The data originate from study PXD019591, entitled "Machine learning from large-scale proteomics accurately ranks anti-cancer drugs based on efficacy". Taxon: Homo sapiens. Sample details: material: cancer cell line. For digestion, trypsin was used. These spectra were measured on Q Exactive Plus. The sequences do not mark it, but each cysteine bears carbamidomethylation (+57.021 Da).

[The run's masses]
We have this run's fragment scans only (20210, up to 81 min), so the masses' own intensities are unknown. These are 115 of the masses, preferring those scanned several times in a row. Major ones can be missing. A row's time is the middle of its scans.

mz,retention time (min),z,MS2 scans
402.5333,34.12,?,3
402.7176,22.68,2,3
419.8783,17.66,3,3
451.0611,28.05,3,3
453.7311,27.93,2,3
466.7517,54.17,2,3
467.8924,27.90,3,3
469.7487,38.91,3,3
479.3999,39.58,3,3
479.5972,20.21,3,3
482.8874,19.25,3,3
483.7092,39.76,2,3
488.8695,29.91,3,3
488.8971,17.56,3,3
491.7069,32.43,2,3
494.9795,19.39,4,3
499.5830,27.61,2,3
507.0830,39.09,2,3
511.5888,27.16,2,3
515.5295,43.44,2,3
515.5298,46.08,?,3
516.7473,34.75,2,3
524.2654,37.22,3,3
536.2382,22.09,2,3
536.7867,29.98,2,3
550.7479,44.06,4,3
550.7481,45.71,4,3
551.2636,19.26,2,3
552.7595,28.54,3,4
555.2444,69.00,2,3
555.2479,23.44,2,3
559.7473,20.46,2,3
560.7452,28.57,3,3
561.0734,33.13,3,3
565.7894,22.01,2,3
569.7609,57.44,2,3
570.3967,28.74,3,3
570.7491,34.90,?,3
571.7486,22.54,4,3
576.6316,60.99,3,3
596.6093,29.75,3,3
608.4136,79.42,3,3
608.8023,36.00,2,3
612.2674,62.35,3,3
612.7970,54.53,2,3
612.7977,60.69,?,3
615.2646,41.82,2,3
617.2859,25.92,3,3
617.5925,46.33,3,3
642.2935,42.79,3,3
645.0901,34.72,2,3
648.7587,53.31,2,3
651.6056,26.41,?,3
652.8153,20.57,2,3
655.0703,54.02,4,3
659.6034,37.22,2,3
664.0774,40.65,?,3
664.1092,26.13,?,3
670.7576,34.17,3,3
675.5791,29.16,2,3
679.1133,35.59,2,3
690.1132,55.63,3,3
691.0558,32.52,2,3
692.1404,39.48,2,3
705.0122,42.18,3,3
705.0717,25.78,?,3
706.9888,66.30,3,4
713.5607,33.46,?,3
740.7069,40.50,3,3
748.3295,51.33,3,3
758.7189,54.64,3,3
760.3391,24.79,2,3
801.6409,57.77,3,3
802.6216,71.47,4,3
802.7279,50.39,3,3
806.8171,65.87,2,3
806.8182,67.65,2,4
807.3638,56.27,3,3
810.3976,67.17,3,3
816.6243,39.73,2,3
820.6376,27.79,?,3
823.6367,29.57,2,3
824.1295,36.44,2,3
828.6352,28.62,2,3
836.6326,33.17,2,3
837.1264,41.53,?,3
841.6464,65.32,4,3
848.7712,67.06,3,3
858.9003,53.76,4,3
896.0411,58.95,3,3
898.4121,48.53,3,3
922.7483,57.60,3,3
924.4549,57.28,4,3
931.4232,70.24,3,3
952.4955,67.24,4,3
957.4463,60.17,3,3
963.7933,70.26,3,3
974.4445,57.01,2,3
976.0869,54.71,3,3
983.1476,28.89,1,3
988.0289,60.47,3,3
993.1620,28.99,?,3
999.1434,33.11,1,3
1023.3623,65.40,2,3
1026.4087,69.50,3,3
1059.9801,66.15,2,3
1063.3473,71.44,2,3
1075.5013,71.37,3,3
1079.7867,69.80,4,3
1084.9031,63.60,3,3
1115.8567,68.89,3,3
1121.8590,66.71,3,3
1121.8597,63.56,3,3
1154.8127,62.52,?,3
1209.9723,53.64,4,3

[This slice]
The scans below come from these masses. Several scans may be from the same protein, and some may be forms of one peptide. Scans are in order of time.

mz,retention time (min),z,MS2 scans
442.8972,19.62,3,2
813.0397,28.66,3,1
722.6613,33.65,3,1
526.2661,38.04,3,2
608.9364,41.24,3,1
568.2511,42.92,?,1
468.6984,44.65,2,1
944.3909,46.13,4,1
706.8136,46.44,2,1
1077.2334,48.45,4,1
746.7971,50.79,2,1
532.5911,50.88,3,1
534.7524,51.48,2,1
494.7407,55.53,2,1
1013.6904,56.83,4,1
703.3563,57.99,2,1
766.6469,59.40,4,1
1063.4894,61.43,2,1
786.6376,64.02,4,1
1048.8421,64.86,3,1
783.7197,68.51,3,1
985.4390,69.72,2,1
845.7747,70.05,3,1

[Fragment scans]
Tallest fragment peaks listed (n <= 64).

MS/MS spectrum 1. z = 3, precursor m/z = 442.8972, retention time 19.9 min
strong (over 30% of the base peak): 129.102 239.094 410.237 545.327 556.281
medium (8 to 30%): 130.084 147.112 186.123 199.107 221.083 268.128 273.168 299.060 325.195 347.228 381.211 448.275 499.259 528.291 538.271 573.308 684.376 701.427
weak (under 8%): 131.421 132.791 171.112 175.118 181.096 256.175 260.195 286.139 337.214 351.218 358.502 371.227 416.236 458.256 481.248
Labelled peaks: y1-H2O (129.10), y1-NH3 (130.08), y1 (147.11), int(PT-CO) (171.11), int(PT-H2O) (181.10), int(GK) (186.12), int(PT) (199.11), b2 (256.18), y2 (260.20), int(PTS-H2O) (268.13), y5^2 (273.17), int(PTS) (286.14), b3-H3PO4 (325.20), y6^2 (337.21), y3 (347.23), parent-H3PO4^3 (410.24), y4 (448.28), b5-H3PO4 (499.26), y5 (545.33), b6-H3PO4 (556.28), b7-H3PO4 (684.38)
Potential peptides:
* RVS[Phospho]SSGKPTSLK, 50%
* RVSSS[Phospho]GKPTSLK, 25%
* RVSS[Phospho]SGKPTSLK, 25%
From: Microtubule-associated tumor suppressor 1 (MTUS1, Q9ULD2)

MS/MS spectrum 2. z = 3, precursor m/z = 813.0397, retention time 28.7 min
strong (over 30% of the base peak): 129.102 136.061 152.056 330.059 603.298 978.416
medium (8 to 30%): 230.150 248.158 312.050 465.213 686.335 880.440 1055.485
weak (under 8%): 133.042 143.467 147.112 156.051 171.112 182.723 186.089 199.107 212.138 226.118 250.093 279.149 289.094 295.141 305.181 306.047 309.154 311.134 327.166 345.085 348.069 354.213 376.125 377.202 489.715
Labelled peaks: y1-H2O (129.10), y1 (147.11), b2-H2O (212.14), int(AGP) (226.12), b2 (230.15), y2 (248.16), int(PTQ-H2O) (309.15), int(PTQ) (327.17), int(PQK) (354.21), int(PPT[Phospho]) (376.13), y3 (377.20), y8^2 (489.72), y5 (603.30), y6-H3PO4 (686.34), y8-H3PO4 (880.44), y8 (978.42), y20-H3PO4^2 (1055.49)
Potential peptides:
* TKPTQAAGPSS[Phospho]PQKPPT[Phospho]PEETK, 55%
* TKPTQAAGPS[Phospho]SPQKPPT[Phospho]PEETK, 15%
* TKPT[Phospho]QAAGPSSPQKPPT[Phospho]PEETK, 15%
From: DNA repair protein XRCC1 (XRCC1, P18887)

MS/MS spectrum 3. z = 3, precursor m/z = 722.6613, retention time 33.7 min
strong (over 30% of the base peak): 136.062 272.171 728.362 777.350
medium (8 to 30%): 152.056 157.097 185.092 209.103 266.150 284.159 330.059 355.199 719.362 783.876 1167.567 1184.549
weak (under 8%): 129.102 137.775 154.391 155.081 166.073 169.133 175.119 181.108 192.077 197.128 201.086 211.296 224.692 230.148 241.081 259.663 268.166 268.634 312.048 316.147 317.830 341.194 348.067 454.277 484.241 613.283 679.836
Labelled peaks: int(PG) (155.08), a2 (157.10), int(PV-CO) (169.13), y1 (175.12), b2 (185.09), int(PV) (197.13), int(AE) (201.09), b3-H2O (266.15), int(PVA) (268.17), y2 (272.17), b3 (284.16), y3-H3PO4 (341.19), b4 (355.20), y4-H3PO4 (454.28), b5 (484.24), b6 (613.28), y15-H3PO4^2 (679.84), y16-H3PO4^2 (728.36), y16^2 (777.35)
Potential peptides:
* SPVAEEPGGGGSSSSEAKLS[Phospho]PR, 90%
From: SH3 domain-binding protein 5-like (SH3BP5L, Q7L8J4)

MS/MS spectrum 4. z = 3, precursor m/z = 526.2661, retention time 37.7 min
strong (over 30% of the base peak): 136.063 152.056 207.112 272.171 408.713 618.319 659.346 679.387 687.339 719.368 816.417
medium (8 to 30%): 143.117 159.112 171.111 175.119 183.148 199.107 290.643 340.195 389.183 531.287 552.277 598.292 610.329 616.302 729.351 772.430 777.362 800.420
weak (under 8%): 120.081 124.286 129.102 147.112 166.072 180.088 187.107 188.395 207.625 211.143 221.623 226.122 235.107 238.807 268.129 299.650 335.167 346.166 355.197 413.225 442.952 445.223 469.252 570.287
Labelled peaks: y1 (175.12), b4^2 (221.62), y2 (272.17), b6-H2O^2 (299.65), b7-H2O^2 (335.17), y6-H3PO4^2 (340.20), y6^2 (389.18), y12^3 (445.22), y4-H3PO4 (469.25), b6-H2O (598.29), b6 (616.30), a7 (659.35), y6-H3PO4 (679.39), b7 (687.34), a8 (772.43), y6 (777.36), b8 (800.42)
Potential peptides:
* RSPTSSAIPLQS[Phospho]PR, 99%
From: Microtubule-associated tumor suppressor 1 (MTUS1, Q9ULD2)

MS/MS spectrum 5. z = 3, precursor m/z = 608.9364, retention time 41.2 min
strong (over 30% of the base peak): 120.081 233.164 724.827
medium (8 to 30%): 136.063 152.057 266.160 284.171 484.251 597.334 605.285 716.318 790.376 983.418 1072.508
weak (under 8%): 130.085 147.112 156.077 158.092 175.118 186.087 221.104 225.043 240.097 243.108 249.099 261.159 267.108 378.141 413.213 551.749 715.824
Labelled peaks: imm F (120.08), y1-NH3 (130.09), y1 (147.11), a2 (233.16), int(EH-H2O) (249.10), b2 (261.16), y2-H2O (266.16), int(EH) (267.11), y2 (284.17), y3 (413.21), y4 (484.25), y5 (597.33), y11-H3PO4^2 (605.29), y14-H3PO4^2 (790.38), b9-H3PO4 (983.42), y10-H3PO4 (1072.51)
Potential peptides:
* FLQEHGS[Phospho]DSFLAEHK, 50%
* FLQEHGSDS[Phospho]FLAEHK, 45%
From: Peptidyl-prolyl cis-trans isomerase FKBP3 (FKBP3, Q00688)

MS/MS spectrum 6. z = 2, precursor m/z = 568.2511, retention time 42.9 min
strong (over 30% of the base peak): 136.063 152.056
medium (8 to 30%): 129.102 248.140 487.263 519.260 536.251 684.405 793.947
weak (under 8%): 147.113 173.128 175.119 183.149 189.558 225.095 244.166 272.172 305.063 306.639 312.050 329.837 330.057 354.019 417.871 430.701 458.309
Labelled peaks: y1 (175.12), b2 (305.06), y4 (458.31), parent-H3PO4^2 (519.26), parent-CH4SO^2 (536.25), y6 (684.41)
Potential peptides:
* HS[Phospho]M[Oxidation]PELGLR, 90%
From: Prickle planar cell polarity protein 3 (PRICKLE3, O43900)

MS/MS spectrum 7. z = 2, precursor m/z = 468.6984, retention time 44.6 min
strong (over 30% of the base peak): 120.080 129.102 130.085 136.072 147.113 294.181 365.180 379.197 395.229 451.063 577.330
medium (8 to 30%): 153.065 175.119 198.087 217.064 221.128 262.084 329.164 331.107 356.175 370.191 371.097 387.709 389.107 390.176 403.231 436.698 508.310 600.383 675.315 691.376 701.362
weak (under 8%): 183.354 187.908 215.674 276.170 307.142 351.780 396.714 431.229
Labelled peaks: imm F (120.08), y1-H2O (129.10), y1-NH3 (130.09), y1 (147.11), b2-CH4SO (198.09), b2 (262.08), y2-H2O (276.17), y2 (294.18), b3-H3PO4 (331.11), y3 (395.23), parent-CH4SO^2 (436.70), y4 (508.31), y5-H3PO4 (577.33), y5 (675.32), y6-H3PO4 (691.38)
Potential peptides:
* M[Oxidation]NS[Phospho]LTFK, 99%
From: Dedicator of cytokinesis protein 7 (DOCK7, Q96N67)

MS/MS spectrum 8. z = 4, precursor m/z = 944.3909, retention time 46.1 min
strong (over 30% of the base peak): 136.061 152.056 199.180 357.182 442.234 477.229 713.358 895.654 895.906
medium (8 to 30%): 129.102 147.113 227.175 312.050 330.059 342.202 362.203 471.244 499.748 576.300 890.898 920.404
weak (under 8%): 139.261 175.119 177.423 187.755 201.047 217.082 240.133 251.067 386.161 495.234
Labelled peaks: y1-H2O (129.10), y1 (147.11), a2 (199.18), int(ES) (217.08), b2 (227.18), b3 (342.20), y6^2 (357.18), y3 (362.20), y8^2 (442.23), b4 (471.24), y4 (477.23), y9^2 (499.75), y5 (576.30), y6 (713.36)
Potential peptides:
* ILDELDKDDS[Phospho]THESLSQESES[Phospho]EEDGIHVDSQK, 5%
* ILDELDKDDSTHES[Phospho]LSQESES[Phospho]EEDGIHVDSQK, 5%
* ILDELDKDDSTHESLS[Phospho]QESES[Phospho]EEDGIHVDSQK, 5%
* ILDELDKDDS[Phospho]THESLSQES[Phospho]ESEEDGIHVDSQK, 5%
From: RNA polymerase II-associated protein 3 (RPAP3, Q9H6T3), if the peptide is right

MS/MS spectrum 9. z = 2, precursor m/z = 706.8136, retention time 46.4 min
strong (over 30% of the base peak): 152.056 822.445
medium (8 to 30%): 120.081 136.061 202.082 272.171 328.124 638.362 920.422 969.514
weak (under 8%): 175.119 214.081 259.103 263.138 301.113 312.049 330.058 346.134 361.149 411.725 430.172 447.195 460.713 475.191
Labelled peaks: imm F (120.08), y1 (175.12), b2 (202.08), b3 (259.10), y2 (272.17), b4-H2O (328.12), b4 (346.13), y8-H3PO4^2 (411.73), y8^2 (460.71), b5-H2O (475.19), y6-H3PO4 (638.36), y8-H3PO4 (822.45), y8 (920.42), y9-H3PO4 (969.51)
Potential peptides:
* NSGSFPSPSIS[Phospho]PR, 80%
* NSGSFPSPS[Phospho]ISPR, 15%
* NSGSFPS[Phospho]PSISPR, 5%
From: Microtubule-associated tumor suppressor 1 (MTUS1, Q9ULD2)

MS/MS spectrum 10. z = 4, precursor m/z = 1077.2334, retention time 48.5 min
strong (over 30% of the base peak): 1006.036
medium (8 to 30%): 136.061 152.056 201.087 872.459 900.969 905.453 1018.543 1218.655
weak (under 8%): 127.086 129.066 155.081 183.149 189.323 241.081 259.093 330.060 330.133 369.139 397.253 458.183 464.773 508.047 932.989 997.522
Labelled peaks: int(GP-CO) (127.09), b2 (129.07), int(GP) (155.08), int(AE) (201.09), int(EE-H2O) (241.08), int(EE) (259.09), y3 (397.25), b5 (458.18), y15^2 (872.46), y16^2 (900.97), y7 (905.45), y18-NH3^2 (997.52), y18^2 (1006.04), y8 (1018.54), y10 (1218.66)
Potential peptides:
* GAAEEEQQDSGS[Phospho]EPRGDEDDIPLGPQSNVSLLDQHQHLK, 30%
* GAAEEEQQDS[Phospho]GSEPRGDEDDIPLGPQSNVSLLDQHQHLK, 30%
From: Probable ATP-dependent RNA helicase DDX41 (DDX41, Q9UJV9), if the peptide is right

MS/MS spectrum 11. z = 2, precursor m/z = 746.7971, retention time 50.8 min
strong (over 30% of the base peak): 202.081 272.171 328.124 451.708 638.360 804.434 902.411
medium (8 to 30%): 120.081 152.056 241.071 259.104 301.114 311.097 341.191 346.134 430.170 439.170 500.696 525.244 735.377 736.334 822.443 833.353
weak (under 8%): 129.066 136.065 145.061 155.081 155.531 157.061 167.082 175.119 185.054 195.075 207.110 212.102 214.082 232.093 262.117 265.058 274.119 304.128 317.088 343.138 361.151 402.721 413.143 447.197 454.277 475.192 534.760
Labelled peaks: imm F (120.08), int(SG) (145.06), y1 (175.12), b2-NH3 (185.05), b2 (202.08), int(SGS-H2O) (214.08), int(SGS) (232.09), b3 (259.10), int(PS[Phospho]) (265.06), y2 (272.17), b4-H2O (328.12), y3-H3PO4 (341.19), b4 (346.13), y3 (439.17), y8-H3PO4^2 (451.71), y4-H3PO4 (454.28), b5-H2O (475.19), y8^2 (500.70), y9-H3PO4^2 (525.24), y6-H3PO4 (638.36), y6 (736.33), y8-H3PO4 (902.41)
Potential peptides:
* NSGSFPS[Phospho]PSIS[Phospho]PR, 99%
From: Microtubule-associated tumor suppressor 1 (MTUS1, Q9ULD2)

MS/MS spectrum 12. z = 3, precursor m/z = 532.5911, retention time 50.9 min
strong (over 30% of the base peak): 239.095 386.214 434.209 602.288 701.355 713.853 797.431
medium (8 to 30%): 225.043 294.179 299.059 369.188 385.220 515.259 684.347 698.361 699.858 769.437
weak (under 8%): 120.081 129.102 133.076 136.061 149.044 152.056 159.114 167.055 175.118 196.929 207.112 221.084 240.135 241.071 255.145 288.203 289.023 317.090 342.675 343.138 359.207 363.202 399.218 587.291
Labelled peaks: imm F (120.08), y1 (175.12), y2-NH3 (255.15), b6-H3PO4^2 (342.68), b5^2 (343.14), y4-NH3 (369.19), y4 (386.21), b7-H3PO4^2 (399.22), y5 (515.26), b5-H3PO4 (587.29), y6 (602.29), b6-H3PO4 (684.35), y13-H3PO4^2 (699.86), y7 (701.36), b7-H3PO4 (797.43)
Potential peptides:
* VS[Phospho]FRDPLVSEGGPR, 99%
From: Prickle planar cell polarity protein 3 (PRICKLE3, O43900)

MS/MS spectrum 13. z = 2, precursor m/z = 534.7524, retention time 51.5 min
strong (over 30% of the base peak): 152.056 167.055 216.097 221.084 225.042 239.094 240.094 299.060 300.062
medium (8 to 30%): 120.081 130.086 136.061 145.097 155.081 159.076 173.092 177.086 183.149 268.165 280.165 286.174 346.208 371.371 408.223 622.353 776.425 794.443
Labelled peaks: a2 (145.10), b2-H2O (155.08), y2-H2O (159.08), b2 (173.09), y2 (177.09), y3-H2O (216.10), b3-H2O (268.17), b3 (286.17), b9-H3PO4 (794.44)
Potential peptides:
* ATLTAS[Phospho]PLGAS, 80%
* ATLTASPLGAS[Phospho], 5%
From: Chromatin assembly factor 1 subunit A (CHAF1A, Q13111)

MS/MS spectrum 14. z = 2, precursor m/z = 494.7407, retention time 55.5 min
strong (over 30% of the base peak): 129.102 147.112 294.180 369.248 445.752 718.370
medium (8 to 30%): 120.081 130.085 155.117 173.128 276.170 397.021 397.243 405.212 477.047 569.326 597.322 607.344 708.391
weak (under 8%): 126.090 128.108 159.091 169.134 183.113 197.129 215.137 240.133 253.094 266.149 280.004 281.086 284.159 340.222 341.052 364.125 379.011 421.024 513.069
Labelled peaks: imm F (120.08), y1-H2O (129.10), y1-NH3 (130.09), y1 (147.11), b2-H3PO4 (183.11), int(LT-H2O) (197.13), int(LT) (215.14), a2 (253.09), y2-H2O (276.17), b2 (281.09), b3-H3PO4 (284.16), y2 (294.18), b3-H2O (364.13), b4-H3PO4 (397.24), y3-H2O (405.21), parent-H3PO4^2 (445.75), b6-H3PO4 (597.32), y5 (607.34), y6 (708.39)
Potential peptides:
* S[Phospho]LTIAEFK, 99%
From: Tubulin-folding cofactor B (TBCB, Q99426)

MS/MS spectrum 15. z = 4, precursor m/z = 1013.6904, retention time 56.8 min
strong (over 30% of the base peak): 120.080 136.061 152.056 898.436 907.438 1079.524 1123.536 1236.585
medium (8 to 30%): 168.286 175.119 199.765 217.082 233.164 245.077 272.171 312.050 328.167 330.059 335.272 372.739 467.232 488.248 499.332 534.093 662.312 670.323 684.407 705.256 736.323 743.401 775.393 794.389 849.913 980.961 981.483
Labelled peaks: imm F (120.08), y1 (175.12), a2 (233.16), y2 (272.17), y4 (499.33), y6 (743.40), y14^2 (794.39), y15-H2O^2 (849.91), y16-H2O^2 (898.44), y16^2 (907.44), y20^2 (1123.54)
Potential peptides:
* IFDEVM[Oxidation]GCFSDS[Phospho]PPQSPTFPEAGHTSLYDEDKVPR, 45%
* IFDEVM[Oxidation]GCFS[Phospho]DSPPQSPTFPEAGHTSLYDEDKVPR, 10%
From: Acetyl-CoA carboxylase 1 (ACACA, Q13085), if the peptide is right

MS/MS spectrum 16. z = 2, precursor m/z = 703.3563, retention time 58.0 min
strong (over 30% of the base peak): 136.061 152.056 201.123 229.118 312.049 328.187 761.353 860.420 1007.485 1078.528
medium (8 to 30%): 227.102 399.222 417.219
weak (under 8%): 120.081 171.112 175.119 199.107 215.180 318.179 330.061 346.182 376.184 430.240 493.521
Labelled peaks: imm F (120.08), int(VA) (171.11), y1 (175.12), a2 (201.12), b2 (229.12), int(VAF) (318.18), b3 (328.19), y3 (346.18), b4 (399.22), y4 (417.22), y7 (761.35), y8 (860.42), y9 (1007.49), y10 (1078.53)
Potential peptides:
* N[Deamidated]LVAFVSQEAGNR, 98%
From: Proteasome assembly chaperone 3 (PSMG3, Q9BT73)

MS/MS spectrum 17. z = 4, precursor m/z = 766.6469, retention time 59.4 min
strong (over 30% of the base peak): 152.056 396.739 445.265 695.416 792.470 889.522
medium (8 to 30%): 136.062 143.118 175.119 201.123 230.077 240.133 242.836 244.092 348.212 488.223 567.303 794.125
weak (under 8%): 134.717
Labelled peaks: y1 (175.12), b2 (201.12), b3-H2O (240.13), int(NE) (244.09), y7^2 (348.21), y8^2 (396.74), y9^2 (445.27), y7 (695.42), y8 (792.47), y9 (889.52)
Potential peptides:
* LSGINEIPRPFS[Phospho]PPVTSNTSPPPAAPLAR, 35%
* LSGINEIPRPFSPPVTSNTS[Phospho]PPPAAPLAR, 10%
From: F-BAR domain only protein 2 (FCHO2, Q0JRZ9), if the peptide is right

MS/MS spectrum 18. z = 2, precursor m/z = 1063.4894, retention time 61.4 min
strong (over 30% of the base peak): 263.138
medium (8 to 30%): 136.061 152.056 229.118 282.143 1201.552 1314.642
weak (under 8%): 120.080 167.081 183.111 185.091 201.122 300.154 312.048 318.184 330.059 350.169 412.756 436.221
Labelled peaks: imm F (120.08), int(SP-H2O) (167.08), int(SP) (185.09), a2 (201.12), b2 (229.12), y2 (263.14), b3-H2O (282.14), b3 (300.15), y3 (350.17), b11 (1201.55), b12 (1314.64)
Potential peptides:
* EVAATEEDVTRLPS[Phospho]PTSPF, 75%
* EVAATEEDVTRLPSPTS[Phospho]PF, 10%
From: LIM domain only protein 7 (LMO7, Q8WWI1)

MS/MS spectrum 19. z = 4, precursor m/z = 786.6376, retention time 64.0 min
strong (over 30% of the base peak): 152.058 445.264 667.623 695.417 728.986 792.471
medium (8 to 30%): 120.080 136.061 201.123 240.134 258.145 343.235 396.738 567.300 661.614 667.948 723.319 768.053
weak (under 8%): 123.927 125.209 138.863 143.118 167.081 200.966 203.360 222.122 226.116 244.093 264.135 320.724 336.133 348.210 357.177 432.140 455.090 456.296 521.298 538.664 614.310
Labelled peaks: imm F (120.08), b2 (201.12), b3-H2O (240.13), int(NE) (244.09), b3 (258.15), y7^2 (348.21), int(INE) (357.18), y8^2 (396.74), y9^2 (445.26), y4 (456.30), b6 (614.31), y7 (695.42), y8 (792.47)
Potential peptides:
* LSGINEIPRPFS[Phospho]PPVTSNTS[Phospho]PPPAAPLAR, 45%
* LSGINEIPRPFS[Phospho]PPVTSNT[Phospho]SPPPAAPLAR, 15%
* LSGINEIPRPFS[Phospho]PPVTS[Phospho]NTSPPPAAPLAR, 10%
* LSGINEIPRPFS[Phospho]PPVT[Phospho]SNTSPPPAAPLAR, 5%
From: F-BAR domain only protein 2 (FCHO2, Q0JRZ9), if the peptide is right

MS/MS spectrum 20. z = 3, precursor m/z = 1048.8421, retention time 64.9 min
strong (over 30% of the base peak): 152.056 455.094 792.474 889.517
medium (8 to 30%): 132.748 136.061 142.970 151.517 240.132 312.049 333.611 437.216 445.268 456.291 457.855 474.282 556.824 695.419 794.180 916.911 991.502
Labelled peaks: b3-H2O (240.13), y9^2 (445.27), y4 (456.29), y7 (695.42), y8 (792.47), y9 (889.52), y17^2 (916.91)
Potential peptides:
* LSGIN[Deamidated]EIPRPFSPPVT[Phospho]S[Phospho]NTSPPPAAPLAR, 15%
* LSGINEIPRPFS[Phospho]PPVTSNTS[Phospho]PPPAAPLAR selected as M+1, 10%
* LSGINEIPRPFSPPVT[Phospho]S[Phospho]N[Deamidated]TSPPPAAPLAR, 5%
* LSGINEIPRPFSPPVTS[Phospho]NTS[Phospho]PPPAAPLAR selected as M+1, 5%
From: F-BAR domain only protein 2 (FCHO2, Q0JRZ9), if the peptide is right

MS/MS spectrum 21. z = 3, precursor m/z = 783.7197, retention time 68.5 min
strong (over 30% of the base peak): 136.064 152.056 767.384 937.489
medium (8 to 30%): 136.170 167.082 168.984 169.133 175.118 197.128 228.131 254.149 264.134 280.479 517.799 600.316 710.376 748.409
Labelled peaks: int(PV-CO) (169.13), y1 (175.12), int(PV) (197.13), b3 (228.13), int(PVG) (254.15), y6 (710.38), y15^2 (748.41), y7 (767.38), y9 (937.49)
Potential peptides:
* GAVYQAPS[Phospho]PPPAPVGLGSMAVFR, 65%
* GAVY[Phospho]QAPSPPPAPVGLGSMAVFR, 25%
From: Isoform 2 of Bifunctional coenzyme A synthase (COASY, Q13057-2)

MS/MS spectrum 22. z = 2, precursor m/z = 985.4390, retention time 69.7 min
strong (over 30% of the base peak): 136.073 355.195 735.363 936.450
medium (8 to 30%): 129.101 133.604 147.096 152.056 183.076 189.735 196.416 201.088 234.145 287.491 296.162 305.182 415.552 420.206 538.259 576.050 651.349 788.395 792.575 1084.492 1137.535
Labelled peaks: y1-H2O (129.10), b2-H3PO4 (183.08), y2 (234.15), b3-H3PO4 (296.16), y3 (305.18), y4 (420.21), b5-H3PO4 (538.26), b6-H3PO4 (651.35), y7 (735.36), b7-H3PO4 (788.40), parent-H3PO4^2 (936.45), y10 (1084.49), b10-H3PO4 (1137.54)
Potential peptides:
* [Acetyl]-S[Phospho]AIQNLHSFDPFADASK, 99%
From: Eukaryotic translation initiation factor 1 (EIF1, P41567)

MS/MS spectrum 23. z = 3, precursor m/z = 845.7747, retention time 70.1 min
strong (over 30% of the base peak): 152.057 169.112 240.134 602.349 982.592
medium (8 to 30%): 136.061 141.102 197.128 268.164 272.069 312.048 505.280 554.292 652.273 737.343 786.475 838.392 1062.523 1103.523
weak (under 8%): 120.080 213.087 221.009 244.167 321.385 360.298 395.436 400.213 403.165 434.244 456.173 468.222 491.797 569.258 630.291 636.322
Labelled peaks: int(PV) (197.13), b2 (213.09), int(APA) (240.13), int(PVA) (268.16), b5 (456.17), y10^2 (491.80), int(PPAPAA) (505.28), b6 (569.26), y6 (602.35), b8-H2O (737.34), y8 (786.48), b9-H3PO4 (838.39), y10 (982.59), b12-H3PO4 (1103.52)
Potential peptides:
* DPAGDISVT[Phospho]PPAPAALPVALPTVASK, 60%
* DPAGDIS[Phospho]VTPPAPAALPVALPTVASK, 30%
From: InaD-like protein (PATJ, Q8NI35)

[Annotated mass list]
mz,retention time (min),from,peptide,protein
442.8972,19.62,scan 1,RVS[Phospho]SSGKPTSLK (site uncertain),MTUS1
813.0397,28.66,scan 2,TKPTQAAGPSS[Phospho]PQKPPT[Phospho]PEETK (site uncertain),XRCC1
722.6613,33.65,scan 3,SPVAEEPGGGGSSSSEAKLS[Phospho]PR,SH3BP5L
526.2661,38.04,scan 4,RSPTSSAIPLQS[Phospho]PR,MTUS1
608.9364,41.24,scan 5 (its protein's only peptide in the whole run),FLQEHGS[Phospho]DSFLAEHK (site uncertain),FKBP3 (rests on one peptide)
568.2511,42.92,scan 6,HS[Phospho]M[Oxidation]PELGLR,PRICKLE3
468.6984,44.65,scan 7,M[Oxidation]NS[Phospho]LTFK,DOCK7
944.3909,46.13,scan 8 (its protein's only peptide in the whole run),ILDELDKDDS[Phospho]THESLSQESES[Phospho]EEDGIHVDSQK (only a guess),"RPAP3, if the peptide is right (rests on one peptide)"
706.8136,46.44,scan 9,NSGSFPSPSIS[Phospho]PR (site uncertain),MTUS1
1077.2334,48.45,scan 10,GAAEEEQQDSGS[Phospho]EPRGDEDDIPLGPQSNVSLLDQHQHLK (only a guess),"DDX41, if the peptide is right"
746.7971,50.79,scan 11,NSGSFPS[Phospho]PSIS[Phospho]PR,MTUS1
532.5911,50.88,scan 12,VS[Phospho]FRDPLVSEGGPR,PRICKLE3
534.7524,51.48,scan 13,ATLTAS[Phospho]PLGAS (site uncertain),CHAF1A
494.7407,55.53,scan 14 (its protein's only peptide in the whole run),S[Phospho]LTIAEFK,TBCB (rests on one peptide)
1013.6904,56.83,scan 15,IFDEVM[Oxidation]GCFSDS[Phospho]PPQSPTFPEAGHTSLYDEDKVPR (only a guess),"ACACA, if the peptide is right"
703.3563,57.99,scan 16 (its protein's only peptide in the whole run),N[Deamidated]LVAFVSQEAGNR,PSMG3 (rests on one peptide)
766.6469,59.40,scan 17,LSGINEIPRPFS[Phospho]PPVTSNTSPPPAAPLAR (only a guess),"FCHO2, if the peptide is right"
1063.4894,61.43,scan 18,EVAATEEDVTRLPS[Phospho]PTSPF (site uncertain),LMO7
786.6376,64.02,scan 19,LSGINEIPRPFS[Phospho]PPVTSNTS[Phospho]PPPAAPLAR (only a guess),"FCHO2, if the peptide is right"
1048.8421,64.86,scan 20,LSGIN[Deamidated]EIPRPFSPPVT[Phospho]S[Phospho]NTSPPPAAPLAR (only a guess),"FCHO2, if the peptide is right"
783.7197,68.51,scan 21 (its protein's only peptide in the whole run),GAVYQAPS[Phospho]PPPAPVGLGSMAVFR (site uncertain),COASY (rests on one peptide)
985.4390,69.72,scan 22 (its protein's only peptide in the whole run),[Acetyl]-S[Phospho]AIQNLHSFDPFADASK,EIF1 (rests on one peptide)
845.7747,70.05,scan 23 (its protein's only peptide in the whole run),DPAGDISVT[Phospho]PPAPAALPVALPTVASK (site uncertain),PATJ (rests on one peptide)

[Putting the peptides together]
- Scans 1, 4, 9 and 11: 3 peptides of Microtubule-associated tumor suppressor 1 (MTUS1, Q9ULD2). These scans cover residues 758-769 and 1244-1270 of its 1270 residues.
- Scans 6 and 12: 2 peptides of Prickle planar cell polarity protein 3 (PRICKLE3, O43900). These scans cover residues 436-444 and 474-487 of its 615 residues.